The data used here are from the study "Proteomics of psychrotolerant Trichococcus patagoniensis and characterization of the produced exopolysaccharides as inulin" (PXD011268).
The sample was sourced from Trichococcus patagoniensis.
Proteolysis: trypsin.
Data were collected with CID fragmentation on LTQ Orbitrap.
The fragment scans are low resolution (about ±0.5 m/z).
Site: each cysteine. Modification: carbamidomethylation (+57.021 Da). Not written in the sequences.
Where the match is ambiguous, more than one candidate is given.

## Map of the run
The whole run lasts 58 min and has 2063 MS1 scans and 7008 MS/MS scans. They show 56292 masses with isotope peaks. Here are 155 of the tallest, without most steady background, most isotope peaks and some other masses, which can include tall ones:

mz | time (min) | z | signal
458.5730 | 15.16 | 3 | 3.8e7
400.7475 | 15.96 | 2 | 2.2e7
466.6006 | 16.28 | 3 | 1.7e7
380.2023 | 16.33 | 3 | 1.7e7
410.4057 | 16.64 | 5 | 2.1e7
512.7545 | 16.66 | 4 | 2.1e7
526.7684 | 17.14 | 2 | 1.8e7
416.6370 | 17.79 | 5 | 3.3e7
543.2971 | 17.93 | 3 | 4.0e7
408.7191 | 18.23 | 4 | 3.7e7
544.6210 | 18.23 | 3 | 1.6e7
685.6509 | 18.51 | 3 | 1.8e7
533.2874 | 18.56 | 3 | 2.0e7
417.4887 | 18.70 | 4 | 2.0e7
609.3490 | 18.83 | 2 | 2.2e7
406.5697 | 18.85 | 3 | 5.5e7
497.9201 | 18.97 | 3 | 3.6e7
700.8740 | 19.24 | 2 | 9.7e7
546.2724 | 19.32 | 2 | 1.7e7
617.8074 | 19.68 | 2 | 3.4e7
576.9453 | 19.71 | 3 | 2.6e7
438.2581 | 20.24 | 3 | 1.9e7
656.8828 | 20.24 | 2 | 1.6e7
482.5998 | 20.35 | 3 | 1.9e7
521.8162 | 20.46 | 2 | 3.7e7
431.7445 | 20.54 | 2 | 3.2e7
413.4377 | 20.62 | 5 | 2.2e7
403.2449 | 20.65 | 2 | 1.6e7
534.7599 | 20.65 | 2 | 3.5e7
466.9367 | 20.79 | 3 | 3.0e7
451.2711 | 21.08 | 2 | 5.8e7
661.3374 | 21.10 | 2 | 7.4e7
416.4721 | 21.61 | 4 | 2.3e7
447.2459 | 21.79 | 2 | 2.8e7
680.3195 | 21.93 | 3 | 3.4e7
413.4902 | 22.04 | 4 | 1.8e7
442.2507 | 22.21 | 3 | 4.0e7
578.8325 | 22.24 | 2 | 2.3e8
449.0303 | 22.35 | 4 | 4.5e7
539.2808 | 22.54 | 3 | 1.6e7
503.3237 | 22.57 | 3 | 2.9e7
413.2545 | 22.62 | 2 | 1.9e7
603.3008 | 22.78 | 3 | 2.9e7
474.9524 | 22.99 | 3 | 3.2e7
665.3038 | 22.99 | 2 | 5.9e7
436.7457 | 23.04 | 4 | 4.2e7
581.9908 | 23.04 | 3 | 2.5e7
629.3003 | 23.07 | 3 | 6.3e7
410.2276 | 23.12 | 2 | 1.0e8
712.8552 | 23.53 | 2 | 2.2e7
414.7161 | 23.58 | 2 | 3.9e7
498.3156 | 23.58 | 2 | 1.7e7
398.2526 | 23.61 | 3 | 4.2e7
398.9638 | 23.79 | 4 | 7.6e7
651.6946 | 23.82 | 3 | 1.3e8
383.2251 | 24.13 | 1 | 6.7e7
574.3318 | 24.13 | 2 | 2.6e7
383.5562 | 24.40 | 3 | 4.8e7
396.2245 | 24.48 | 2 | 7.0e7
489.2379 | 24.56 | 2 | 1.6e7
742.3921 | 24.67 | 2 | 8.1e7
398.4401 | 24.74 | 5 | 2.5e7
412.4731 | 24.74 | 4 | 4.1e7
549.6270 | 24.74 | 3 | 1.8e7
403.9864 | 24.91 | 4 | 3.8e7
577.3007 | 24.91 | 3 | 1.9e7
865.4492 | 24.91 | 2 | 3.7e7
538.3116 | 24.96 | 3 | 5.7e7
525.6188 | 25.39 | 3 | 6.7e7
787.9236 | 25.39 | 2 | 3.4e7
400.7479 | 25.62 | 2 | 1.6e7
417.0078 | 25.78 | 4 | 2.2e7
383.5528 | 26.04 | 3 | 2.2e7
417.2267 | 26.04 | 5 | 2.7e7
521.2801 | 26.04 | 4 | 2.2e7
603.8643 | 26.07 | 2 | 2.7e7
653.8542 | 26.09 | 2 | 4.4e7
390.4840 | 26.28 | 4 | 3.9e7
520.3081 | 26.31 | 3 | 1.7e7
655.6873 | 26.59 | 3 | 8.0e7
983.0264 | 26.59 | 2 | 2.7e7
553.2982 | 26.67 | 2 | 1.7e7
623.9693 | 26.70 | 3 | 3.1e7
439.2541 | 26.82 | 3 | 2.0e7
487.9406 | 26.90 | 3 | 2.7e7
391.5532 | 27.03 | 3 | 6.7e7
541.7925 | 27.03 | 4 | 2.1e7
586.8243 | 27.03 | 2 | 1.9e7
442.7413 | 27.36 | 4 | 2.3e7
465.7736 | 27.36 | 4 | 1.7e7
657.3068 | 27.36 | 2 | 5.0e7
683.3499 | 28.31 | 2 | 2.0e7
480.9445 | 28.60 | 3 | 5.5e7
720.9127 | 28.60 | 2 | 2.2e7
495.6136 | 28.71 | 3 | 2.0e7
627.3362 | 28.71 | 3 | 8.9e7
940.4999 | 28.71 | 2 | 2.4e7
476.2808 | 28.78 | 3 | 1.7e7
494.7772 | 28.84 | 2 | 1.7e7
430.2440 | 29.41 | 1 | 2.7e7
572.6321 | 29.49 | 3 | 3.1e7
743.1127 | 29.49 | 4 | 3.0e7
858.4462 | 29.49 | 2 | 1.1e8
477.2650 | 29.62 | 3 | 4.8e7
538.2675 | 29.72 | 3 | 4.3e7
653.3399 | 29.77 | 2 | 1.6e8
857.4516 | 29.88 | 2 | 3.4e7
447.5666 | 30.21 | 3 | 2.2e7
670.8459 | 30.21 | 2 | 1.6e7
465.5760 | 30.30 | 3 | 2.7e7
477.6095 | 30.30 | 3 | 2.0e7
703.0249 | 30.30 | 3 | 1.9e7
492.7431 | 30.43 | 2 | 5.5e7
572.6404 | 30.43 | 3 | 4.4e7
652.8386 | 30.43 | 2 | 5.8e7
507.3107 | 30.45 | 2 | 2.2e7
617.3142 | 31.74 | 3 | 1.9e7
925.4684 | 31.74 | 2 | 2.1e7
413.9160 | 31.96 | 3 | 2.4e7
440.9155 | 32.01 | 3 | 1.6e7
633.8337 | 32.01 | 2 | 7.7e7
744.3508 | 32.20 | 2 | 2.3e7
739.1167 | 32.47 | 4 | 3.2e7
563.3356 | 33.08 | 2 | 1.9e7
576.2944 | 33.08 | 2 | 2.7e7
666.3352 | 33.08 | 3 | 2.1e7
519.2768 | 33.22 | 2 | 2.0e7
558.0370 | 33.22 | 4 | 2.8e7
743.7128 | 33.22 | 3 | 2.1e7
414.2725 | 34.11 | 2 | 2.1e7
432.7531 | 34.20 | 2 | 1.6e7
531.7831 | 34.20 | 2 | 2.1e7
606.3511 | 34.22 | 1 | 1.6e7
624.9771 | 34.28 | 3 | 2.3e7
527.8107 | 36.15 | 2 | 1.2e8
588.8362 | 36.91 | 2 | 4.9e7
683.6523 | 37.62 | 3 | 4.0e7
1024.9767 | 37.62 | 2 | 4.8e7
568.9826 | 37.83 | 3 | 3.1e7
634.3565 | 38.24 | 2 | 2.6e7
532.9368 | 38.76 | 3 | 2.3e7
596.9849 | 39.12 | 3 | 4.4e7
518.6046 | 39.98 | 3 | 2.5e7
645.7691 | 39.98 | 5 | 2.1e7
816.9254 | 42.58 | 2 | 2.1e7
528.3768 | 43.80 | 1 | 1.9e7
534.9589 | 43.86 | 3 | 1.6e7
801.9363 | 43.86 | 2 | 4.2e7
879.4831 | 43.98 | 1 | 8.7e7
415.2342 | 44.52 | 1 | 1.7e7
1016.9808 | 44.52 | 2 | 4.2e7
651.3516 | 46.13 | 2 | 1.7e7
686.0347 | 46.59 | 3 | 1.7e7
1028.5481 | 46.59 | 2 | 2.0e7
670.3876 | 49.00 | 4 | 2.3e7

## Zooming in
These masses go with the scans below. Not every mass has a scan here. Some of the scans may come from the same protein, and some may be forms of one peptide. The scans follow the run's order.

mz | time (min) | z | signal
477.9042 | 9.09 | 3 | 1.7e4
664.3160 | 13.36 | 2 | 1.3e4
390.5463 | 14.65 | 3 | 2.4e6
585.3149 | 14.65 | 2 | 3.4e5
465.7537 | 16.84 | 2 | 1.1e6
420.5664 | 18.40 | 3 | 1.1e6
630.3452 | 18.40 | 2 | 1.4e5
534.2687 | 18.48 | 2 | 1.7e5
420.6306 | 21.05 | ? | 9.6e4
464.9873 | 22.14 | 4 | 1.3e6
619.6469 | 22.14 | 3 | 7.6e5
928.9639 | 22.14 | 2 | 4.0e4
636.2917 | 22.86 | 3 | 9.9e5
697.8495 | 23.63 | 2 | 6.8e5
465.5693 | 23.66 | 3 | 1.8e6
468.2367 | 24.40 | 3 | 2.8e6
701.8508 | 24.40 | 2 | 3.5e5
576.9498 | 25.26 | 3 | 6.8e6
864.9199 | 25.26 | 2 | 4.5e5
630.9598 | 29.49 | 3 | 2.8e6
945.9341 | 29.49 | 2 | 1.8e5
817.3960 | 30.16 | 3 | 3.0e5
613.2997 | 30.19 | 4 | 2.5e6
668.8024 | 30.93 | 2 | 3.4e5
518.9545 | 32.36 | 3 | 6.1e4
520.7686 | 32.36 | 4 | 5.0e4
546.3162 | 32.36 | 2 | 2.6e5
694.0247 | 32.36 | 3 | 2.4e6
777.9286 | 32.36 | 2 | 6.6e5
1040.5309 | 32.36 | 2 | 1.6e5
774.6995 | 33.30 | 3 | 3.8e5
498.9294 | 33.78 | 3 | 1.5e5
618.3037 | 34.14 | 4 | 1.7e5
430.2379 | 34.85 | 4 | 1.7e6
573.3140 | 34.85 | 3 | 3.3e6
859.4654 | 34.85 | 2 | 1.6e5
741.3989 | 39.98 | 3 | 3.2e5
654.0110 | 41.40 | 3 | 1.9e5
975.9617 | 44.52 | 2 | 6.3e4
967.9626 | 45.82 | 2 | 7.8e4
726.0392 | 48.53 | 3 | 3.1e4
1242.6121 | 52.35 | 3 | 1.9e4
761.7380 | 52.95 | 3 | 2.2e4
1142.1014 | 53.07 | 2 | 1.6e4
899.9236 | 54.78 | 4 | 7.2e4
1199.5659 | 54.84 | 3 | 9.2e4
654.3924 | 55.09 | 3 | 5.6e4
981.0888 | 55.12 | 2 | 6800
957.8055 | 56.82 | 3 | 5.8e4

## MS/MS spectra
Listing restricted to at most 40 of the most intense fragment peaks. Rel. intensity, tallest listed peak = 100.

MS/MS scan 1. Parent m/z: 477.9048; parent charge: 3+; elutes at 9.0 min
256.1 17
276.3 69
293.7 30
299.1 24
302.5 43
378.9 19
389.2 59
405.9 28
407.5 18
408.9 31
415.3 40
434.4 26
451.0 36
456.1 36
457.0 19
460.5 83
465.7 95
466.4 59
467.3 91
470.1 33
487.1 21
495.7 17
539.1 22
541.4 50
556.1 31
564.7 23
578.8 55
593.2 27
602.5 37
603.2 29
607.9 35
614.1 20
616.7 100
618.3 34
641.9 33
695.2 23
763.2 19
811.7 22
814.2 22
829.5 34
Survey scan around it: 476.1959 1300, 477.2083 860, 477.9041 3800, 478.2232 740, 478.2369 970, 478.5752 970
Match: AKAANM[+15.9949]PNDNITR
Est. probability: 99%
Competing matches: none
From: Probable transcriptional regulatory protein C8U37_109109 (C8U37_109109, A0A2T5IKK8)
Peak annotations: [(276.3, "y2"), (302.5, "b6^2+"), (389.2, "y3"), (415.3, "y7^2+"), (465.7, "b9^2+"), (578.8, "b11^2+"), (603.2, "b6"), (616.7, "y11^2+"), (618.3, "y5"), (814.2, "b8"), (829.5, "y7")]

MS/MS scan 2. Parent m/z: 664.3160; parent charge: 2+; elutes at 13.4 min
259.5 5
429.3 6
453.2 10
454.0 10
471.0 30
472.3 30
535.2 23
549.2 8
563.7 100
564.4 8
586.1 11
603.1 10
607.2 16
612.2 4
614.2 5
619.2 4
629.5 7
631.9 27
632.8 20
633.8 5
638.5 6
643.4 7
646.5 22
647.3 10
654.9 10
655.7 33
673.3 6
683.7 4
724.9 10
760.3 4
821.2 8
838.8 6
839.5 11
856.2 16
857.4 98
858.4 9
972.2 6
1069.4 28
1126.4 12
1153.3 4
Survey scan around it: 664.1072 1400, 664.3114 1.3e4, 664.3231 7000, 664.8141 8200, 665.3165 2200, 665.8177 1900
Match: NSGPDPSSNPSLR
Est. probability: 99%
Competing matches: none
From: Probable transcriptional regulatory protein C8U37_109109 (C8U37_109109, A0A2T5IKK8)
Peak annotations: [(429.3, "y8^2+"), (453.2, "b5-H2O"), (454.0, "b5-NH3"), (471.0, "b5"), (472.3, "y4"), (535.2, "y10^2+"), (563.7, "y11^2+"), (586.1, "y5"), (607.2, "y12^2+"), (673.3, "y6"), (760.3, "y7"), (856.2, "b9"), (857.4, "y8"), (858.4, "y8 iso1"), (972.2, "y9"), (1069.4, "y10"), (1126.4, "y11"), (1153.3, "b12")]

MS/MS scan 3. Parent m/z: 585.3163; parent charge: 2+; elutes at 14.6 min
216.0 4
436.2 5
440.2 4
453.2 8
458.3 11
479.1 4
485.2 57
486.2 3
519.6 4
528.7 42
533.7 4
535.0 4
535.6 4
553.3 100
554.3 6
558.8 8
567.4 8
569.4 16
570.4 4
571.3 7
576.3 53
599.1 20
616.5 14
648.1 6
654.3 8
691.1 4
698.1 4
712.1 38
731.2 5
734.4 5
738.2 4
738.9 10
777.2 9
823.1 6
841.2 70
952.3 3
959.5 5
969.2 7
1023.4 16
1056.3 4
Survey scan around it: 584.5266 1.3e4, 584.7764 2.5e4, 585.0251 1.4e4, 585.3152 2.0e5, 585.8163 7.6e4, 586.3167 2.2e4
Match: LSKEIYM[+15.9949]AAK
Est. probability: 99%
Competing matches: none
From: Probable transcriptional regulatory protein C8U37_109109 (C8U37_109109, A0A2T5IKK8)
Peak annotations: [(436.2, "y4"), (440.2, "b4-H2O"), (458.3, "b4"), (485.2, "y8^2+"), (528.7, "y9^2+"), (553.3, "b5-H2O"), (554.3, "b5-H2O iso1"), (571.3, "b5"), (576.3, "prec-H2O^2+"), (599.1, "y5"), (712.1, "y6"), (734.4, "b6"), (823.1, "y7-H2O"), (841.2, "y7"), (969.2, "y8"), (1023.4, "b9"), (1056.3, "y9")]

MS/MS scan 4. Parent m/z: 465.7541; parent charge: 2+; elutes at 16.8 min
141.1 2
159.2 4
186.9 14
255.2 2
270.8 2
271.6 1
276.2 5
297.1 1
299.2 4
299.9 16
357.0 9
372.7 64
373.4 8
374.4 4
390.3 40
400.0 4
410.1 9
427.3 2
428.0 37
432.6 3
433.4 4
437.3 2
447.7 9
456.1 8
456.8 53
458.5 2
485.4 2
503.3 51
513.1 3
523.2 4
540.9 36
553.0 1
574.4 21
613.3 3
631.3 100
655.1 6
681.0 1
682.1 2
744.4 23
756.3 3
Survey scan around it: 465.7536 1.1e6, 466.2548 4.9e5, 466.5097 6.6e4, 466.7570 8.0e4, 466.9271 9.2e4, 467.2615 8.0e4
Match: GEIGAINTR
Est. probability: 99%
Competing matches: none
From: Glycosyl transferase family 1 (C8U37_10243, A0A2T5IQ76)
Peak annotations: [(159.2, "a2"), (186.9, "b2"), (276.2, "y2"), (299.9, "b3"), (357.0, "b4"), (372.7, "y7^2+"), (390.3, "y3"), (410.1, "b5-H2O"), (428.0, "b5"), (437.3, "y8^2+"), (456.8, "prec-H2O^2+"), (503.3, "y4"), (523.2, "b6-H2O"), (574.4, "y5"), (613.3, "y6-H2O"), (631.3, "y6"), (655.1, "b7"), (744.4, "y7"), (756.3, "b8")]

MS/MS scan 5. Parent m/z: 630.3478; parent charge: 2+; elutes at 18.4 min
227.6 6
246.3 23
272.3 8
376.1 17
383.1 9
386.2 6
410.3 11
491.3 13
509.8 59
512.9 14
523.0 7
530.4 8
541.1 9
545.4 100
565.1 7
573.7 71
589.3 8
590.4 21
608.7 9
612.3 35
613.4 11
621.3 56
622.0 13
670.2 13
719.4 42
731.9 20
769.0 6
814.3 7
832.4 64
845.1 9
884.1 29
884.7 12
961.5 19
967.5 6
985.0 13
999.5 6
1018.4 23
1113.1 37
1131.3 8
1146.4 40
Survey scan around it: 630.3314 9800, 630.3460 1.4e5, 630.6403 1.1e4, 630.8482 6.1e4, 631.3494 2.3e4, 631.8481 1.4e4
Match: IGAGEIEVDTKK
Est. probability: 99%
Competing matches: none
From: Glycosyl transferase family 1 (C8U37_10243, A0A2T5IQ76)
Peak annotations: [(376.1, "y3"), (491.3, "y4"), (509.8, "y9^2+"), (523.0, "b6-H2O"), (541.1, "b6"), (545.4, "y10^2+"), (573.7, "y11^2+"), (590.4, "y5"), (621.3, "prec-H2O^2+"), (670.2, "b7"), (719.4, "y6"), (814.3, "y7-H2O"), (832.4, "y7"), (884.1, "b9"), (961.5, "y8"), (967.5, "b10-H2O"), (1018.4, "y9"), (1146.4, "y11")]

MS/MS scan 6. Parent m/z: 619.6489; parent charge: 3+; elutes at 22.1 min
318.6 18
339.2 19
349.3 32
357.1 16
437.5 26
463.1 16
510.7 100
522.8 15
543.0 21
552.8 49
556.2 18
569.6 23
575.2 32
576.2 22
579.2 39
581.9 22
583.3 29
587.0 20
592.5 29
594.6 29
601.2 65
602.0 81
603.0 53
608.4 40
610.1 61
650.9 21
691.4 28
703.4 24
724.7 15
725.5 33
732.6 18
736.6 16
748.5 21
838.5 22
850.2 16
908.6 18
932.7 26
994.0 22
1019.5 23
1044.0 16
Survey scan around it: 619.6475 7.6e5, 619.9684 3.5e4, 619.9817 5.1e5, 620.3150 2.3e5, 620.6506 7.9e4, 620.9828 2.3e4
Match: NSHICLLSSPGVDSSRK
Est. probability: 99%
Competing matches: none
From: Glycosyl transferase family 1 (C8U37_10243, A0A2T5IQ76)
Peak annotations: [(339.2, "b3"), (510.7, "y10^2+"), (552.8, "y15^3+"), (581.9, "y16^3+"), (592.5, "y5"), (691.4, "y6"), (703.4, "y13^2+"), (725.5, "b6"), (748.5, "y7"), (838.5, "b7"), (932.7, "y9"), (1019.5, "y10")]

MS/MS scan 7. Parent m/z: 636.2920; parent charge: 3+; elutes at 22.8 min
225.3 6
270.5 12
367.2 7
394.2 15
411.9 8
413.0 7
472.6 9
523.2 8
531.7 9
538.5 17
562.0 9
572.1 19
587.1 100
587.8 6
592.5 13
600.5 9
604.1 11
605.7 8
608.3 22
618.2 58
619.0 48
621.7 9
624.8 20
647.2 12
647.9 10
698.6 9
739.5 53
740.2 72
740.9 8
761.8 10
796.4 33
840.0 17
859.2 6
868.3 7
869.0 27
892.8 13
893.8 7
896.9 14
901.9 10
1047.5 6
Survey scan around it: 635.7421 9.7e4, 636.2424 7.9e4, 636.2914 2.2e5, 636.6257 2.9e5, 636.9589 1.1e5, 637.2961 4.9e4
Match: NGGSLGESGSVSYM[+15.9949]FDRK
Est. probability: 90%
Competing matches: none
From: Probable transcriptional regulatory protein C8U37_109109 (C8U37_109109, A0A2T5IKK8)
Peak annotations: [(531.7, "y8^2+ or y14^3+"), (647.2, "y11^2+"), (740.2, "y13^2+"), (796.4, "y14^2+"), (840.0, "y15^2+"), (868.3, "y16^2+"), (896.9, "y17^2+")]

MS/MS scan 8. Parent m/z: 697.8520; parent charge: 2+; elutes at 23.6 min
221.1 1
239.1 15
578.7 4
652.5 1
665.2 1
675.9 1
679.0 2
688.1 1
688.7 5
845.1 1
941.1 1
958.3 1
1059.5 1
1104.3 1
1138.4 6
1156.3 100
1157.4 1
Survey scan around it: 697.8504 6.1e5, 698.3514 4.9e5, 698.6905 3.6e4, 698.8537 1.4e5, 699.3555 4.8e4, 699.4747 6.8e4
Match: THPTLEYVYSGK
Est. probability: 99%
Competing matches: none
From: Glycosyl transferase family 1 (C8U37_10243, A0A2T5IQ76)
Peak annotations: [(239.1, "b2"), (578.7, "y10^2+"), (688.7, "prec-H2O^2+"), (1104.3, "b9"), (1138.4, "y10-H2O"), (1156.3, "y10"), (1157.4, "y10 iso1")]

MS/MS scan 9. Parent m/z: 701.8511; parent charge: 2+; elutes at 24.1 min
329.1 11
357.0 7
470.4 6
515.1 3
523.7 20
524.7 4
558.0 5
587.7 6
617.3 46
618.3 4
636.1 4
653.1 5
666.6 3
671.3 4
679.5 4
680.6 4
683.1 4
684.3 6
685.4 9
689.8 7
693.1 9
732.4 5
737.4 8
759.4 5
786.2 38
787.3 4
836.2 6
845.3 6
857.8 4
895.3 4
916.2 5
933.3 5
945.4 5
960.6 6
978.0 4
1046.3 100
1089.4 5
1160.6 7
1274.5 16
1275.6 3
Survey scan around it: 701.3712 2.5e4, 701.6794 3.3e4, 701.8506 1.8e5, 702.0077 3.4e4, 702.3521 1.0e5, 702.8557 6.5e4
Match: KNAEDIDFPTPR
Est. probability: 99%
Competing matches: none
From: Glycosyl transferase family 1 (C8U37_10243, A0A2T5IQ76)
Peak annotations: [(470.4, "y4"), (617.3, "y5"), (618.3, "y5 iso1"), (671.3, "b6"), (693.1, "prec-H2O^2+"), (732.4, "y6"), (786.2, "b7"), (787.3, "b7 iso1"), (845.3, "y7"), (933.3, "b8"), (960.6, "y8"), (1089.4, "y9"), (1160.6, "y10"), (1274.5, "y11"), (1275.6, "y11 iso1")]

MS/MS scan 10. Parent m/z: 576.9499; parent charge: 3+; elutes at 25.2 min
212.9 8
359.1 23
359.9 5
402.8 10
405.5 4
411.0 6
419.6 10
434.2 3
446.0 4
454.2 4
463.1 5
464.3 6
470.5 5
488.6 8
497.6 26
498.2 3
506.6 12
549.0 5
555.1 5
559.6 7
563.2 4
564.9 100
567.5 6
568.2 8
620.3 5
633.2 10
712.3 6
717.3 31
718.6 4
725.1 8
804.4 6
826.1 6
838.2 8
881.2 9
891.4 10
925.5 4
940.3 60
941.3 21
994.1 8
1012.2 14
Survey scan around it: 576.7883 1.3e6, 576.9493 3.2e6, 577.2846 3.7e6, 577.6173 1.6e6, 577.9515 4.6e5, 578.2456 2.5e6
Compared with scan 6, this peptide measures about 128.10 Da lighter. Shared peaks include that scan's b7. Shifted by that mass: that scan's y5 to 464.3 (y4 here), y6 to 563.2 (y5 here), y7 to 620.3 (y6 here), y9 to 804.4 (y8 here), y10 to 891.4 (y9 here).
Match: NSHICLLSSPGVDSSR
Est. probability: 99%
Competing matches: none
From: Glycosyl transferase family 1 (C8U37_10243, A0A2T5IQ76)
Peak annotations: [(359.1, "y7^2+"), (402.8, "y8^2+"), (419.6, "b7^2+"), (434.2, "b4-H2O"), (454.2, "b8-H2O^2+"), (463.1, "b8^2+"), (464.3, "y4"), (497.6, "b9-H2O^2+"), (506.6, "b9^2+"), (559.6, "y11^2+"), (563.2, "y5"), (620.3, "y6"), (633.2, "b12^2+"), (717.3, "y7"), (804.4, "y8"), (838.2, "b7"), (891.4, "y9"), (925.5, "b8"), (1012.2, "b9")]

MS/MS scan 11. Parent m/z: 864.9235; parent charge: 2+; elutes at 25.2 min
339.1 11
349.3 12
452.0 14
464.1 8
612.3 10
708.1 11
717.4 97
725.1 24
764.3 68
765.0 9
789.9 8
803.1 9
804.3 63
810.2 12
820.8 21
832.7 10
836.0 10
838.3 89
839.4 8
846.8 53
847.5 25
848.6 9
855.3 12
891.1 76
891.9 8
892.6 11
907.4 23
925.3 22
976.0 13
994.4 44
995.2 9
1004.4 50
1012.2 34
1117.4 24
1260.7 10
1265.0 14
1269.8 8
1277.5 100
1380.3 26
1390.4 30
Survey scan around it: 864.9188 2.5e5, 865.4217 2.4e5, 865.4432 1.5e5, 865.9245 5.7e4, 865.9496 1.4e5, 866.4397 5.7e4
Same neutral mass as scan 10, in a different charge state and at about the same time. Shared peaks include scan 10's b7, b8, b9, y4, y7, y8 and y9.
Match: NSHICLLSSPGVDSSR
Est. probability: 99%
Competing matches: none
From: Glycosyl transferase family 1 (C8U37_10243, A0A2T5IQ76)
Peak annotations: [(339.1, "b3"), (452.0, "b4"), (464.1, "y4"), (612.3, "b5"), (708.1, "b6-NH3"), (717.4, "y7"), (725.1, "b6"), (764.3, "y14^2+"), (804.3, "y8"), (810.2, "a7"), (838.3, "b7"), (839.4, "b7 iso1"), (891.1, "y9"), (891.9, "y9 iso1"), (907.4, "b8-H2O"), (925.3, "b8"), (994.4, "b9-H2O"), (995.2, "b9-H2O iso1"), (1004.4, "y10"), (1012.2, "b9"), (1117.4, "y11"), (1277.5, "y12"), (1380.3, "b13"), (1390.4, "y13")]

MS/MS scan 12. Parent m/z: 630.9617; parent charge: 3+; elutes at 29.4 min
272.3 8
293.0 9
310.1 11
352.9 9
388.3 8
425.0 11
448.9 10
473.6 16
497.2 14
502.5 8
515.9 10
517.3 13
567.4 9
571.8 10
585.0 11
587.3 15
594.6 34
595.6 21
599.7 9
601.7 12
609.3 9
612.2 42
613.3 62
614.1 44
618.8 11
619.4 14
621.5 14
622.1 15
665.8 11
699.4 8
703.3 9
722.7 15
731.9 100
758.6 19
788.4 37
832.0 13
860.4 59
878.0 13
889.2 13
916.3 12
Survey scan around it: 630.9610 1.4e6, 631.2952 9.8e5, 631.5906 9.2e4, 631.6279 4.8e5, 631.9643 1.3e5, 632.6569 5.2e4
Compared with scan 7, this peptide measures about 15.99 Da lighter. Moved by the same mass, divided by the ion's charge: scan 7's y13^2+ to 731.9, y14^2+ to 788.4, y15^2+ to 832.0, y16^2+ to 860.4, y17^2+ to 889.2.
Match: NGGSLGESGSVSYMFDRK
Est. probability: 90%
Competing matches: none
From: Probable transcriptional regulatory protein C8U37_109109 (C8U37_109109, A0A2T5IKK8)
Peak annotations: [(473.6, "b11^2+ or y7^2+"), (703.3, "y12^2+"), (731.9, "y13^2+"), (788.4, "y14^2+"), (832.0, "y15^2+"), (860.4, "y16^2+"), (889.2, "y17^2+")]

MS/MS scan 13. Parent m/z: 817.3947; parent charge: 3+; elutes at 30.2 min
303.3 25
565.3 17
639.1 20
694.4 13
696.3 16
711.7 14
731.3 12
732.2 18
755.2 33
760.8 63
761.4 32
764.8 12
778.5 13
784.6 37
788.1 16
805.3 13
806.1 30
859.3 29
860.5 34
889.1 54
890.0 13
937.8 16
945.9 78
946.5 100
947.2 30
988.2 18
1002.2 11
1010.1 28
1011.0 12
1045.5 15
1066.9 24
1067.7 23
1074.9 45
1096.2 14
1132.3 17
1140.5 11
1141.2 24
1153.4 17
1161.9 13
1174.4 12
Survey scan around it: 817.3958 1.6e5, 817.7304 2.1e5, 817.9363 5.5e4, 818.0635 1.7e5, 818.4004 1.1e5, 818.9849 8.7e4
Compared with scan 12, the neutral mass is about 559.30 Da heavier. Shared peaks include that scan's y13^2+, y16^2+ and y17^2+.
Match: VAFNKNGGSLGESGSVSYMFDRK
Est. probability: 99%
Competing matches: none
From: Probable transcriptional regulatory protein C8U37_109109 (C8U37_109109, A0A2T5IKK8)
Peak annotations: [(303.3, "y2"), (565.3, "y4"), (639.1, "y11^2+"), (694.4, "b15-H2O^2+ or y12-H2O^2+"), (696.3, "y5"), (711.7, "y20^3+"), (731.3, "b7"), (732.2, "y13^2+"), (760.8, "y21^3+"), (784.6, "y22^3+"), (859.3, "y6"), (860.5, "y16^2+"), (889.1, "y17^2+"), (945.9, "y18^2+"), (1010.1, "y19^2+"), (1045.5, "b11 or y8"), (1066.9, "y20^2+"), (1074.9, "b21^2+"), (1132.3, "y9"), (1140.5, "y21^2+"), (1174.4, "b12")]

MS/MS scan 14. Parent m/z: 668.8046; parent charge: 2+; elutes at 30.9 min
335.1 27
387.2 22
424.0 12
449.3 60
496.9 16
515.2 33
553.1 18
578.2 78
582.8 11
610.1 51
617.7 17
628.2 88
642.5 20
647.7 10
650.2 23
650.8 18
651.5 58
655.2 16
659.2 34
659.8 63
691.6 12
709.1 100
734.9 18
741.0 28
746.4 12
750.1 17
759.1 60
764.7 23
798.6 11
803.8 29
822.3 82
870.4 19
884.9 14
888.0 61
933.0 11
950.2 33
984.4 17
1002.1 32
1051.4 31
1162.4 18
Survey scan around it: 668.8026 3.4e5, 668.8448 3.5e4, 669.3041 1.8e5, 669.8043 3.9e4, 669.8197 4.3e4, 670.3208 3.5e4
Match: GDLTQLMENCR
Est. probability: 99%
Competing matches: none
From: Diketogulonate reductase-like aldo/keto reductase (C8U37_11043, A0A2T5IJY5)
Peak annotations: [(335.1, "y2"), (387.2, "b4"), (449.3, "y3"), (515.2, "b5"), (578.2, "y4"), (582.8, "y9^2+"), (628.2, "b6"), (659.8, "prec-H2O^2+"), (709.1, "y5"), (759.1, "b7"), (822.3, "y6"), (870.4, "b8-H2O"), (950.2, "y7"), (984.4, "b9-H2O"), (1051.4, "y8"), (1162.4, "b10")]

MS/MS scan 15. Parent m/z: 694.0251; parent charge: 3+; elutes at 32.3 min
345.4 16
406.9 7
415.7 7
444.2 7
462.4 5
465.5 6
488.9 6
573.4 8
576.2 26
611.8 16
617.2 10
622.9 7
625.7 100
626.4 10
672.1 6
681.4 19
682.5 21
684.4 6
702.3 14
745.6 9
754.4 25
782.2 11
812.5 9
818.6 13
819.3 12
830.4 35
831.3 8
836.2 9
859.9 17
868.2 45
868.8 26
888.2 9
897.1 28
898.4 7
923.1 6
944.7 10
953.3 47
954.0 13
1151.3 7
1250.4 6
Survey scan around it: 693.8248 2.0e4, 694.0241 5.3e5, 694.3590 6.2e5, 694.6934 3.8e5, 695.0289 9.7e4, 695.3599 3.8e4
Match: AGHPNVIFSGGNVQEEVGLR
Est. probability: 99%
Competing matches: none
From: Putative aminopeptidase FrvX (C8U37_10167, A0A2T5IQY4)
Peak annotations: [(345.4, "b7^2+ or y3"), (415.7, "y7^2+"), (444.2, "y4"), (462.4, "b9^2+"), (465.5, "y8^2+"), (573.4, "y5"), (576.2, "b6 or b12^2+"), (617.2, "b13-NH3^2+ or b13-H2O^2+"), (622.9, "y12^2+"), (625.7, "b13^2+"), (684.4, "y6-H2O"), (702.3, "y6"), (754.4, "b15^2+"), (812.5, "y7-H2O"), (818.6, "b16^2+"), (830.4, "y7"), (831.3, "y7 iso1"), (868.2, "b17^2+"), (897.1, "b18^2+"), (953.3, "b19^2+")]

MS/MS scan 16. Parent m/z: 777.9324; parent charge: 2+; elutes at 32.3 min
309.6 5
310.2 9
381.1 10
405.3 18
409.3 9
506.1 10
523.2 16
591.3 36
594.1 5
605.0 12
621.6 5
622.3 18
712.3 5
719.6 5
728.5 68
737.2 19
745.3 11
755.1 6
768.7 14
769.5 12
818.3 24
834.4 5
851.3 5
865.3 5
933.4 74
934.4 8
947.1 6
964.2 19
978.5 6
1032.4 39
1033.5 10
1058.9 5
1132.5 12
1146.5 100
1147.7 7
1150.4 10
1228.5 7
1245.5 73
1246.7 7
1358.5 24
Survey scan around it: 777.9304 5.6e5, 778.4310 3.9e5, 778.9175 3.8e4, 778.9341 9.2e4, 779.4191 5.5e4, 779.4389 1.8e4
Match: VPIVNVDNISVTER
Est. probability: 99%
Competing matches: none
From: Glycosyl transferase family 1 (C8U37_10243, A0A2T5IQ76)
Peak annotations: [(310.2, "b3"), (381.1, "a4"), (405.3, "y3"), (409.3, "b4"), (506.1, "b5-NH3"), (523.2, "b5"), (591.3, "y5"), (594.1, "a6"), (622.3, "b6"), (728.5, "y13^2+"), (737.2, "b7"), (768.7, "prec-H2O^2+"), (818.3, "y7"), (834.4, "b8-NH3"), (851.3, "b8"), (933.4, "y8"), (934.4, "y8 iso1"), (964.2, "b9"), (1032.4, "y9"), (1033.5, "y9 iso1"), (1132.5, "b11-H2O"), (1146.5, "y10"), (1150.4, "b11"), (1228.5, "y11-NH3"), (1245.5, "y11"), (1358.5, "y12")]

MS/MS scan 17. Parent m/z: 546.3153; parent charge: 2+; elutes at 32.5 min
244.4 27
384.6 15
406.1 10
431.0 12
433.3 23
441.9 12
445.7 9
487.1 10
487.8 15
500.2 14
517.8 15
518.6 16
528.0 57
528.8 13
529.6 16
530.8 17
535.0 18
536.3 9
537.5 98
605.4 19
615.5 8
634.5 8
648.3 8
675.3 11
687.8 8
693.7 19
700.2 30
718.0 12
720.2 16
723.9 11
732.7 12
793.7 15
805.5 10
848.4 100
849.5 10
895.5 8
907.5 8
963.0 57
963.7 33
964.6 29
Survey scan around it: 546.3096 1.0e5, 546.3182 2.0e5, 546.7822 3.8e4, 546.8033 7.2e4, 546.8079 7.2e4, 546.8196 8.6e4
Match: KGMGLTFLPK
Est. probability: 30%
Competing matches: none
From: LysR family transcriptional regulator (C8U37_12821, A0A2T5I9I6), if the peptide is right
Peak annotations: [(244.4, "y2 or b5^2+"), (537.5, "prec-H2O^2+"), (605.4, "y5"), (848.4, "b8"), (849.5, "b8 iso1"), (963.7, "y9")]

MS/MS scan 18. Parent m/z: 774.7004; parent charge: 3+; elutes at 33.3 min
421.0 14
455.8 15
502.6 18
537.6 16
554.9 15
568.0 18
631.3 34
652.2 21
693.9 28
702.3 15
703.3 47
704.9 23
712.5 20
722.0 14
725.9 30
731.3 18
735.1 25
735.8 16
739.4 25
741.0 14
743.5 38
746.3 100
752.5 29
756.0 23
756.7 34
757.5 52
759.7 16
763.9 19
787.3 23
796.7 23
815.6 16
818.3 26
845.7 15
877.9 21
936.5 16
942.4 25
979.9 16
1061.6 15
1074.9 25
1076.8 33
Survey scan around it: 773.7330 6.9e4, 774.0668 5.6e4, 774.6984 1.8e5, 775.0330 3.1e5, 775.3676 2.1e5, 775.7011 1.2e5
Relative to scan 13, the neutral mass is about 128.08 Da lighter. Shared peaks include scan 13's b21^2+. Shifted by that mass, divided by the ion's charge: that scan's y5 to 568.0 (y4 here), y21^2+ to 1076.8 (y20^2+ here).
Match: VAFNKNGGSLGESGSVSYMFDR
Est. probability: 90%
Competing matches: none
From: Probable transcriptional regulatory protein C8U37_109109 (C8U37_109109, A0A2T5IKK8)
Peak annotations: [(568.0, "y4"), (631.3, "b13^2+"), (703.3, "b15^2+"), (731.3, "y5 or b7"), (787.3, "b17-H2O^2+ or y15-H2O^2+"), (796.7, "y15^2+ or b17^2+"), (818.3, "y6"), (877.9, "b18^2+"), (1061.6, "y9"), (1074.9, "b21^2+"), (1076.8, "y20^2+")]

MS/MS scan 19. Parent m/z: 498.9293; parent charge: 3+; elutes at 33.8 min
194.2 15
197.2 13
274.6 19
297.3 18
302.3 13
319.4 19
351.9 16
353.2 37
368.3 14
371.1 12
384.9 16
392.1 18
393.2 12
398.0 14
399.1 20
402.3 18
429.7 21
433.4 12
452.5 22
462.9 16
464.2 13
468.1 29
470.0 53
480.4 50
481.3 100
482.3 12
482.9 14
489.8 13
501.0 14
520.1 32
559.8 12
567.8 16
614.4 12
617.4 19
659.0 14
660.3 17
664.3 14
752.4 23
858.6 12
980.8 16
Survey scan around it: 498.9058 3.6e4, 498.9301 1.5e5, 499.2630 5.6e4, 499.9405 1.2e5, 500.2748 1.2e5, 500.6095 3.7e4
Match: LDRDTTGVMLFAR
Est. probability: 90%
Competing matches: none
From: Pseudouridine synthase (C8U37_10181, A0A2T5IR14)
Peak annotations: [(197.2, "y3^2+"), (319.4, "y5^2+"), (351.9, "b6^2+"), (429.7, "b8^2+"), (858.6, "b8")]

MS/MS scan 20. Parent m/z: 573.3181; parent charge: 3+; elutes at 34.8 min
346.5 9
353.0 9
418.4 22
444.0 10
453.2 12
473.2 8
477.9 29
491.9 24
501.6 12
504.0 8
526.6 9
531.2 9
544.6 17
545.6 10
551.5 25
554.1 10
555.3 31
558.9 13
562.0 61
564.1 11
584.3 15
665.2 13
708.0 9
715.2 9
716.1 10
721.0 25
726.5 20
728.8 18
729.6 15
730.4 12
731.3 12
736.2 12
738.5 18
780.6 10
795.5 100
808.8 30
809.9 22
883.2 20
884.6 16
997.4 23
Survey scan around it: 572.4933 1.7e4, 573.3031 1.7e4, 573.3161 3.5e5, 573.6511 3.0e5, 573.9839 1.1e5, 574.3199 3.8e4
Match: KNEVLHNFALEYIK
Est. probability: 99%
Competing matches: none
From: Glycosyl transferase family 1 (C8U37_10243, A0A2T5IQ76)
Peak annotations: [(418.4, "b7^2+"), (491.9, "b8^2+"), (584.3, "b5 or b10^2+"), (665.2, "y5"), (736.2, "y6"), (738.5, "y12^2+"), (795.5, "y13^2+"), (883.2, "y7"), (997.4, "y8")]

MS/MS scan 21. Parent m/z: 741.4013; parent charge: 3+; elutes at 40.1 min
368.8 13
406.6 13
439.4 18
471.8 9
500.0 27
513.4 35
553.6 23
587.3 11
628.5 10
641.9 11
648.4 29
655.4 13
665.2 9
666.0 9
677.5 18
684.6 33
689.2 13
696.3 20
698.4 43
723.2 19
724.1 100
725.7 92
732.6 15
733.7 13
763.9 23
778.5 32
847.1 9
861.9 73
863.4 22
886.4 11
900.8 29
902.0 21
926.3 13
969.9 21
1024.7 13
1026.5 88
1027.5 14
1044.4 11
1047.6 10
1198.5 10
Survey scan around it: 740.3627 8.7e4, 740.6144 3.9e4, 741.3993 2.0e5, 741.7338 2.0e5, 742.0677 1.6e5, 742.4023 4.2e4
Match: AVLSEPVLTETHGFIDAPIGR
Est. probability: 90%
Competing matches: none
From: Pseudouridine synthase (C8U37_10181, A0A2T5IR14)
Peak annotations: [(500.0, "b5"), (513.4, "y5"), (628.5, "y6"), (684.6, "y19^3+"), (696.3, "b7"), (698.4, "y13-H2O^2+"), (732.6, "b14-H2O^2+"), (763.9, "y14^2+"), (861.9, "y16^2+"), (926.3, "y17^2+"), (969.9, "y18^2+"), (1024.7, "b20^2+"), (1026.5, "y19^2+")]

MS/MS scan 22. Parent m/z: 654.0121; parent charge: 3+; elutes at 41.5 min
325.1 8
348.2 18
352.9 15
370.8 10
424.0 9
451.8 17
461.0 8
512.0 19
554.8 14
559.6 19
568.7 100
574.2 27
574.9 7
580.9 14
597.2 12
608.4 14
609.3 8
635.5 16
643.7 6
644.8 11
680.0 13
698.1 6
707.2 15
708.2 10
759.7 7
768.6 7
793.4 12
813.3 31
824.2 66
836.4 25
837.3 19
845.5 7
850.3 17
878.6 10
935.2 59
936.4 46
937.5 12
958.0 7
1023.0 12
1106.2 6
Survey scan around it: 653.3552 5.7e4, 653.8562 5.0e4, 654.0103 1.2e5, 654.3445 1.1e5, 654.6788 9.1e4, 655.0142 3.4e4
Match: VHFTSIGAPLLGDDLYGGK
Est. probability: 90%
Competing matches: none
From: Pseudouridine synthase (C8U37_10181, A0A2T5IR14)
Peak annotations: [(424.0, "y4"), (512.0, "b10^2+"), (568.7, "b11^2+"), (574.2, "y11^2+"), (597.2, "b12^2+"), (759.7, "b15-H2O^2+"), (813.3, "b8"), (824.2, "y8"), (850.3, "b16^2+")]

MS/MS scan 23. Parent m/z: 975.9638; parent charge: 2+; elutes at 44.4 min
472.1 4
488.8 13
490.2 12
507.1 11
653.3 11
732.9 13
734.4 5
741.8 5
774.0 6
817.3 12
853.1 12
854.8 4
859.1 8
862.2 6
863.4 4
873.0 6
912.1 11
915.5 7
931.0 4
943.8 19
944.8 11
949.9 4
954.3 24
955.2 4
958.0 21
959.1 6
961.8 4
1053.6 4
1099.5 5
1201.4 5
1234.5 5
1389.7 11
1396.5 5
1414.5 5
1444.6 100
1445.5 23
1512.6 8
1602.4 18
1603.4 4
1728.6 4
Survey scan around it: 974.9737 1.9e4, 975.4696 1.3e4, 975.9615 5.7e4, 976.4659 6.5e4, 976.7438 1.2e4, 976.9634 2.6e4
Match: M[+15.9949]SNGTPFFVTSLDVYEK
Est. probability: 99%
Competing matches: none
From: Glycosyl transferase family 1 (C8U37_10243, A0A2T5IQ76)
Peak annotations: [(490.2, "b5-NH3"), (507.1, "b5"), (653.3, "y5"), (853.1, "y7"), (859.1, "y15^2+"), (954.3, "y8"), (955.2, "y8 iso1"), (1053.6, "y9"), (1396.5, "b13-NH3"), (1444.6, "y12"), (1445.5, "y12 iso1"), (1512.6, "b14"), (1602.4, "y14"), (1603.4, "y14 iso1")]

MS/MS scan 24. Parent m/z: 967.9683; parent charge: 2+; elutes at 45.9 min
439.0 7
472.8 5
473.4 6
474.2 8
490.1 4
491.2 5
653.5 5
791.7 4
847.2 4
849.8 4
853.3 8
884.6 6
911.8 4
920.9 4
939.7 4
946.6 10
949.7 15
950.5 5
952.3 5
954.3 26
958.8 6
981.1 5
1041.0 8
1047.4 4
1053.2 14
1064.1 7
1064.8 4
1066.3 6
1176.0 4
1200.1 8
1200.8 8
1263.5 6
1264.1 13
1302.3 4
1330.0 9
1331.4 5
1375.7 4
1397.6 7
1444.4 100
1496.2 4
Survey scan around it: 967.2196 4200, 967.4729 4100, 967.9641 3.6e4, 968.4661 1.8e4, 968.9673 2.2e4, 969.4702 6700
Compared with scan 23, the neutral mass is about 15.99 Da lighter. Shared peaks include that scan's y7, y8, y9 and y12. Moved by the same mass: scan 23's b5 to 491.2.
Match: MSNGTPFFVTSLDVYEK
Est. probability: 99%
Competing matches: none
From: Glycosyl transferase family 1 (C8U37_10243, A0A2T5IQ76)
Peak annotations: [(439.0, "y3"), (474.2, "b5-NH3"), (491.2, "b5"), (853.3, "y7"), (954.3, "y8"), (958.8, "prec-H2O^2+"), (1053.2, "y9"), (1397.6, "b13"), (1444.4, "y12")]

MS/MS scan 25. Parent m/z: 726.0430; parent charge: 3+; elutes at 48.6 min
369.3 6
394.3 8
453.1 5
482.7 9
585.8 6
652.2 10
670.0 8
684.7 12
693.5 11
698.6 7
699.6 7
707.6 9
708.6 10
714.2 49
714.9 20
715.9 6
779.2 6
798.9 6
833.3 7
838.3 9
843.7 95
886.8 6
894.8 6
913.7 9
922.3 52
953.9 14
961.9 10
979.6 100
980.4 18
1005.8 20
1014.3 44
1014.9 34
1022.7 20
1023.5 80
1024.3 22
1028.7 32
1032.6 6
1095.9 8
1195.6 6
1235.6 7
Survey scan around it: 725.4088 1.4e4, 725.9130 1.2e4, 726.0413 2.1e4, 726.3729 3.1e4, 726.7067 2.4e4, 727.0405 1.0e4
Match: MSNGTPFFVTSLDVYEKLK
Est. probability: 90%
Competing matches: none
From: Glycosyl transferase family 1 (C8U37_10243, A0A2T5IQ76)
Peak annotations: [(699.6, "b13^2+"), (843.7, "y14^2+"), (894.8, "b16^2+"), (913.7, "y16-H2O^2+"), (922.3, "y16^2+"), (979.6, "y17^2+"), (1014.3, "y18-H2O^2+"), (1023.5, "y18^2+"), (1195.6, "y10")]

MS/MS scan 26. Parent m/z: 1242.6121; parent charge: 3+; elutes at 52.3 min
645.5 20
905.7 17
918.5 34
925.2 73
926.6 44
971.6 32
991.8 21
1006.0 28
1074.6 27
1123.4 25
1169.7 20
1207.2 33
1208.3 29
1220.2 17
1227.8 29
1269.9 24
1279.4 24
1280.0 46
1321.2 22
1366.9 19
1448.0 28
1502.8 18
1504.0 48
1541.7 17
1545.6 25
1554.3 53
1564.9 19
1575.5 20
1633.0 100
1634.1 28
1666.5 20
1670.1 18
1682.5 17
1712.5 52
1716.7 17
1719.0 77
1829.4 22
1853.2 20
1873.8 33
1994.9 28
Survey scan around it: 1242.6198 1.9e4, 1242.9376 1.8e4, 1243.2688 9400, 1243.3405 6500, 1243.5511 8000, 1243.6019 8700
Match: KATSAGEGENYEEITYEGYGPNGVAVLVHALTDNR as its M+1 isotope
Est. probability: 80%
Competing matches: KATSAGEGEN[+0.9840]YEEITYEGYGPNGVAVLVHALTDNR (prob. 5%)
The extra dalton could be deamidation or an isotope peak.
From: Probable transcriptional regulatory protein C8U37_109109 (C8U37_109109, A0A2T5IKK8)
Peak annotations under the best match: [(925.2, "y8"), (926.6, "y18^2+"), (991.8, "y19^2+"), (1123.4, "y21^2+"), (1220.2, "b12-NH3"), (1448.0, "y26^2+"), (1545.6, "b30-NH3^2+ or b30-H2O^2+"), (1554.3, "b30^2+"), (1575.5, "y15"), (1712.5, "y32^2+"), (1719.0, "b33^2+")]

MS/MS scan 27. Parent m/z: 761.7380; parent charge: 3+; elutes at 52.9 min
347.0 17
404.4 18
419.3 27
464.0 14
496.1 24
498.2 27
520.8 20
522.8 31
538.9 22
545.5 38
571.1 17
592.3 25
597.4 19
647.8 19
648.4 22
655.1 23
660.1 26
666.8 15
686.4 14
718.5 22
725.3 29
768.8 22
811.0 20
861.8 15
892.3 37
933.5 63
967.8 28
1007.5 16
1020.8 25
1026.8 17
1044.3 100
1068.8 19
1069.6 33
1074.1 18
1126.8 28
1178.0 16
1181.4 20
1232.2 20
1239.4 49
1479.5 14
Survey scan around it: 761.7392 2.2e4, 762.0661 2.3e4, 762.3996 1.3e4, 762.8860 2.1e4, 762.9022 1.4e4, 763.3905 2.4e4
Match: GASEKLDVYYLPLSVSDIWK
Est. probability: 90%
Competing matches: none
From: Glycosyl transferase family 1 (C8U37_10243, A0A2T5IQ76)
Peak annotations: [(522.8, "y9^2+"), (648.4, "y5"), (725.3, "b13^2+"), (768.8, "b14^2+"), (861.8, "b16^2+"), (1044.3, "y9"), (1068.8, "b19^2+ or y18-H2O^2+"), (1239.4, "b11")]

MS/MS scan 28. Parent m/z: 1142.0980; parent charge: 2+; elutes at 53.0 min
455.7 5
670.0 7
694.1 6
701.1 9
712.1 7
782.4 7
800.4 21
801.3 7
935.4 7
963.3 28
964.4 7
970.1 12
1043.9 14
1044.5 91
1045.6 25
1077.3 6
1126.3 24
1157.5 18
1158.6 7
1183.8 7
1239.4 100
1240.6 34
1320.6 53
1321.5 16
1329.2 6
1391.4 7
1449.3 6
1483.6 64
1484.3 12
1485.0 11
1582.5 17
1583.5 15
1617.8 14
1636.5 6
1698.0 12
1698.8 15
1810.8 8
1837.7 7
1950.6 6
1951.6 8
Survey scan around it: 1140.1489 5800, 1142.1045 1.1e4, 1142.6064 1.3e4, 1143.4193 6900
Match: GASEKLDVYYLPLSVSDIWK
Est. probability: 99%
Competing matches: none
From: Glycosyl transferase family 1 (C8U37_10243, A0A2T5IQ76)
Peak annotations: [(701.1, "b7"), (782.4, "b8-H2O"), (800.4, "b8"), (801.3, "b8 iso1"), (935.4, "a9"), (963.3, "b9"), (964.4, "b9 iso1"), (970.1, "y16^2+"), (1044.5, "y9"), (1045.6, "y9 iso1"), (1126.3, "b10"), (1157.5, "y10"), (1158.6, "y10 iso1"), (1239.4, "b11"), (1240.6, "b11 iso1"), (1320.6, "y11"), (1321.5, "y11 iso1"), (1483.6, "y12"), (1617.8, "b15-H2O"), (1810.8, "y15"), (1837.7, "b17")]

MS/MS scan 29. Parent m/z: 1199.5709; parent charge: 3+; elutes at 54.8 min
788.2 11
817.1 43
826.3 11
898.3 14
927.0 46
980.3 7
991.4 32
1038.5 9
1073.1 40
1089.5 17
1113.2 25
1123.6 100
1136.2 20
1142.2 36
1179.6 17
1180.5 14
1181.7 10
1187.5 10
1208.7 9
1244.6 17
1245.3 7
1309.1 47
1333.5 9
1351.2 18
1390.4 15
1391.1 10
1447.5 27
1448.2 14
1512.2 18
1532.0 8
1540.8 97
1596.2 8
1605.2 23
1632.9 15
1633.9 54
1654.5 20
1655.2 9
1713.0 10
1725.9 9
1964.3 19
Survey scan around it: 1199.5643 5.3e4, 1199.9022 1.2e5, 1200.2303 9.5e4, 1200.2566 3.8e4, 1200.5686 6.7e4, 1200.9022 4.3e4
Match: ATSAGEGENYEEITYEGYGPNGVAVLVHALTDNR
Est. probability: 99%
Competing matches: none
From: Probable transcriptional regulatory protein C8U37_109109 (C8U37_109109, A0A2T5IKK8)
Peak annotations: [(788.2, "y15^2+"), (817.1, "b9"), (826.3, "y7"), (898.3, "y17^2+"), (927.0, "y18^2+"), (980.3, "b10"), (991.4, "y19^2+"), (1038.5, "y9"), (1073.1, "y20^2+"), (1089.5, "y30^3+"), (1113.2, "y31^3+"), (1123.6, "y21^2+"), (1136.2, "b22-H2O^2+ or y32-H2O^3+"), (1142.2, "y32^3+"), (1244.6, "y23^2+"), (1309.1, "y24^2+"), (1333.5, "b13-H2O"), (1351.2, "b13"), (1390.4, "y25^2+"), (1447.5, "y26^2+"), (1512.2, "y27^2+"), (1540.8, "y28^2+"), (1596.2, "y29-H2O^2+"), (1605.2, "y29^2+"), (1633.9, "y30^2+"), (1654.5, "b32^2+"), (1713.0, "y32^2+")]

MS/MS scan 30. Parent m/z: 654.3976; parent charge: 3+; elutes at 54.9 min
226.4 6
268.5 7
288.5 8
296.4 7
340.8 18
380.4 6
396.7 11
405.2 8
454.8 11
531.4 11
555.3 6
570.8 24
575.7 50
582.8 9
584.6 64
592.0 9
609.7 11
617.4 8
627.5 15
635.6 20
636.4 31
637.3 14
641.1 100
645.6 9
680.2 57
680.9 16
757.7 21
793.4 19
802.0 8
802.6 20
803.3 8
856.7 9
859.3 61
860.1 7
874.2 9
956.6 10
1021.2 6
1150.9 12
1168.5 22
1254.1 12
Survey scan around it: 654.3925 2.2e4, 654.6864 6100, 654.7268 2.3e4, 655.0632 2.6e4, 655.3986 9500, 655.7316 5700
Match: IGVHPIM[+15.9949]GSFLLPLILPK
Est. probability: 90%
Competing matches: none
From: LysR family transcriptional regulator (C8U37_12821, A0A2T5I9I6)
Peak annotations: [(340.8, "y6^2+"), (454.8, "b9^2+"), (570.8, "y10^2+"), (575.7, "b11-H2O^2+"), (584.6, "b11^2+"), (617.4, "b6"), (641.1, "b12^2+"), (680.2, "y6"), (680.9, "b13-H2O^2+"), (793.4, "y7"), (802.6, "b15^2+"), (859.3, "b16^2+"), (1168.5, "b11")]

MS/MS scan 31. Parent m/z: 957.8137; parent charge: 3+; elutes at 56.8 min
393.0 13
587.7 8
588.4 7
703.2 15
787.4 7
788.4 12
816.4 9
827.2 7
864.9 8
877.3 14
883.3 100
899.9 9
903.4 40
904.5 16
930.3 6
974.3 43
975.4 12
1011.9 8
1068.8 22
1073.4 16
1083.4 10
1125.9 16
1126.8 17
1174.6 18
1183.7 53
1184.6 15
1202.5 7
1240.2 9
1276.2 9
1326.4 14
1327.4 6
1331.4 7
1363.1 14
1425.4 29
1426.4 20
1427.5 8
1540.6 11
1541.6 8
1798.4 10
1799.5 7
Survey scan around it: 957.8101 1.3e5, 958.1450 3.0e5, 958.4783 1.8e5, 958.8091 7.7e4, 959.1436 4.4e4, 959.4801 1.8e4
Match: [-17.0265]-QLPALDDEFAKDVDEEVASLDELKAK
Est. probability: 99%
Competing matches: none
From: Trigger factor (tig, A0A2T5ILQ5)
Peak annotations: [(393.0, "b4"), (588.4, "y5"), (703.2, "y6"), (816.4, "y7"), (883.3, "y24^3+"), (899.9, "b16^2+"), (903.4, "y8"), (904.5, "y8 iso1"), (930.3, "y17^2+"), (974.3, "y9"), (975.4, "y9 iso1"), (1068.8, "y19^2+"), (1073.4, "y10"), (1083.4, "b10"), (1125.9, "y20^2+"), (1183.7, "y21^2+"), (1202.5, "y11"), (1240.2, "y22^2+"), (1326.4, "b12"), (1331.4, "y12"), (1363.1, "b25^2+"), (1425.4, "b13"), (1426.4, "b13 iso1"), (1540.6, "b14"), (1541.6, "b14 iso1")]

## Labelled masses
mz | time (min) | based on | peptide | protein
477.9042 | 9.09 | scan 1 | AKAANM[+15.9949]PNDNITR | Probable transcriptional regulatory protein C8U37_109109 (A0A2T5IKK8)
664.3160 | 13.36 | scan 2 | NSGPDPSSNPSLR | Probable transcriptional regulatory protein C8U37_109109 (A0A2T5IKK8)
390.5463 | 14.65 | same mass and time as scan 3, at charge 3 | LSKEIYM[+15.9949]AAK | Probable transcriptional regulatory protein C8U37_109109 (A0A2T5IKK8)
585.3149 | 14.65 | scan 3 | LSKEIYM[+15.9949]AAK | Probable transcriptional regulatory protein C8U37_109109 (A0A2T5IKK8)
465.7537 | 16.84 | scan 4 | GEIGAINTR | Glycosyl transferase family 1 (A0A2T5IQ76)
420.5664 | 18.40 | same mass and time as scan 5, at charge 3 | IGAGEIEVDTKK | Glycosyl transferase family 1 (A0A2T5IQ76)
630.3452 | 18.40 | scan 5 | IGAGEIEVDTKK | Glycosyl transferase family 1 (A0A2T5IQ76)
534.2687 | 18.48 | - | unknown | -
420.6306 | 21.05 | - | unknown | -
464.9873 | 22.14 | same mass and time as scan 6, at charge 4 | NSHICLLSSPGVDSSRK | Glycosyl transferase family 1 (A0A2T5IQ76)
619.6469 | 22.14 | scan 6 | NSHICLLSSPGVDSSRK | Glycosyl transferase family 1 (A0A2T5IQ76)
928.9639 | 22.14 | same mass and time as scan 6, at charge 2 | NSHICLLSSPGVDSSRK | Glycosyl transferase family 1 (A0A2T5IQ76)
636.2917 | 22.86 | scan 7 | NGGSLGESGSVSYM[+15.9949]FDRK | Probable transcriptional regulatory protein C8U37_109109 (A0A2T5IKK8)
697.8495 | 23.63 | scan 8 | THPTLEYVYSGK | Glycosyl transferase family 1 (A0A2T5IQ76)
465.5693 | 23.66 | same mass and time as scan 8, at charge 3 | THPTLEYVYSGK | Glycosyl transferase family 1 (A0A2T5IQ76)
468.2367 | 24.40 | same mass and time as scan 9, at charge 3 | KNAEDIDFPTPR | Glycosyl transferase family 1 (A0A2T5IQ76)
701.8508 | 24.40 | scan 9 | KNAEDIDFPTPR | Glycosyl transferase family 1 (A0A2T5IQ76)
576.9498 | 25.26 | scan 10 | NSHICLLSSPGVDSSR | Glycosyl transferase family 1 (A0A2T5IQ76)
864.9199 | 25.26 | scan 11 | NSHICLLSSPGVDSSR | Glycosyl transferase family 1 (A0A2T5IQ76)
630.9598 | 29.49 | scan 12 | NGGSLGESGSVSYMFDRK | Probable transcriptional regulatory protein C8U37_109109 (A0A2T5IKK8)
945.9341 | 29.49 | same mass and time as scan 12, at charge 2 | NGGSLGESGSVSYMFDRK | Probable transcriptional regulatory protein C8U37_109109 (A0A2T5IKK8)
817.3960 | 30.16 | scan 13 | VAFNKNGGSLGESGSVSYMFDRK | Probable transcriptional regulatory protein C8U37_109109 (A0A2T5IKK8)
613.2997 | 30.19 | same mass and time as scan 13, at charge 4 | VAFNKNGGSLGESGSVSYMFDRK | Probable transcriptional regulatory protein C8U37_109109 (A0A2T5IKK8)
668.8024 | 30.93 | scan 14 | GDLTQLMENCR | Diketogulonate reductase-like aldo/keto reductase (A0A2T5IJY5)
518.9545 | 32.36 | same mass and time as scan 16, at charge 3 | VPIVNVDNISVTER | Glycosyl transferase family 1 (A0A2T5IQ76)
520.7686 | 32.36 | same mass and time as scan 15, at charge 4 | AGHPNVIFSGGNVQEEVGLR | Putative aminopeptidase FrvX (A0A2T5IQY4)
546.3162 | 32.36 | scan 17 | KGMGLTFLPK (only a guess) | LysR family transcriptional regulator (A0A2T5I9I6), if the peptide is right
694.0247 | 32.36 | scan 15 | AGHPNVIFSGGNVQEEVGLR | Putative aminopeptidase FrvX (A0A2T5IQY4)
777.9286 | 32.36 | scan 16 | VPIVNVDNISVTER | Glycosyl transferase family 1 (A0A2T5IQ76)
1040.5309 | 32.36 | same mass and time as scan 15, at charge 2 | AGHPNVIFSGGNVQEEVGLR | Putative aminopeptidase FrvX (A0A2T5IQY4)
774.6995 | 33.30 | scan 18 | VAFNKNGGSLGESGSVSYMFDR | Probable transcriptional regulatory protein C8U37_109109 (A0A2T5IKK8)
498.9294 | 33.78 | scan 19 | LDRDTTGVMLFAR | Pseudouridine synthase (A0A2T5IR14)
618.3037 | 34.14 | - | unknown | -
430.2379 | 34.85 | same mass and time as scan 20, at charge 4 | KNEVLHNFALEYIK | Glycosyl transferase family 1 (A0A2T5IQ76)
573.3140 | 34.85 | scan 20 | KNEVLHNFALEYIK | Glycosyl transferase family 1 (A0A2T5IQ76)
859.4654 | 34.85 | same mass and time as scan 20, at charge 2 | KNEVLHNFALEYIK | Glycosyl transferase family 1 (A0A2T5IQ76)
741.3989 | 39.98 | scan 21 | AVLSEPVLTETHGFIDAPIGR | Pseudouridine synthase (A0A2T5IR14)
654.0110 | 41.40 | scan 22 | VHFTSIGAPLLGDDLYGGK | Pseudouridine synthase (A0A2T5IR14)
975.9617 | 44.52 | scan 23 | M[+15.9949]SNGTPFFVTSLDVYEK | Glycosyl transferase family 1 (A0A2T5IQ76)
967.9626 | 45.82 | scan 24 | MSNGTPFFVTSLDVYEK | Glycosyl transferase family 1 (A0A2T5IQ76)
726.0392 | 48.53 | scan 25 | MSNGTPFFVTSLDVYEKLK | Glycosyl transferase family 1 (A0A2T5IQ76)
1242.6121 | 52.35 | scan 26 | KATSAGEGENYEEITYEGYGPNGVAVLVHALTDNR as its M+1 isotope (uncertain) | Probable transcriptional regulatory protein C8U37_109109 (A0A2T5IKK8)
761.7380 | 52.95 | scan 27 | GASEKLDVYYLPLSVSDIWK | Glycosyl transferase family 1 (A0A2T5IQ76)
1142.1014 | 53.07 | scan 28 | GASEKLDVYYLPLSVSDIWK | Glycosyl transferase family 1 (A0A2T5IQ76)
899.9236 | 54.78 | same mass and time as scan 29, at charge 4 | ATSAGEGENYEEITYEGYGPNGVAVLVHALTDNR | Probable transcriptional regulatory protein C8U37_109109 (A0A2T5IKK8)
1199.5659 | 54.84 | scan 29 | ATSAGEGENYEEITYEGYGPNGVAVLVHALTDNR | Probable transcriptional regulatory protein C8U37_109109 (A0A2T5IKK8)
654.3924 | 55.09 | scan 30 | IGVHPIM[+15.9949]GSFLLPLILPK | LysR family transcriptional regulator (A0A2T5I9I6)
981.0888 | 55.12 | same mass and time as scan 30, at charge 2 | IGVHPIM[+15.9949]GSFLLPLILPK | LysR family transcriptional regulator (A0A2T5I9I6)
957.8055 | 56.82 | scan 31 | [-17.0265]-QLPALDDEFAKDVDEEVASLDELKAK | tig

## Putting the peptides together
- Scans 1, 2, 3, 7, 12, 13, 18, 26 and 29: 8 peptides of Probable transcriptional regulatory protein C8U37_109109 (C8U37_109109, A0A2T5IKK8). These scans cover residues 28-50, 56-68, 72-106 and 115-137 of its 245 residues.
- Scans 4, 5, 6, 8, 9, 10, 11, 16, 20, 23, 24, 25, 27 and 28: 11 peptides of Glycosyl transferase family 1 (C8U37_10243, A0A2T5IQ76). These scans cover residues 35-48, 114-152, 169-194, 209-217, 226-253 and 299-310 of its 336 residues.
- Scans 19, 21 and 22: 3 peptides of Pseudouridine synthase (C8U37_10181, A0A2T5IR14). These scans cover residues 133-145, 168-188 and 235-253 of its 309 residues.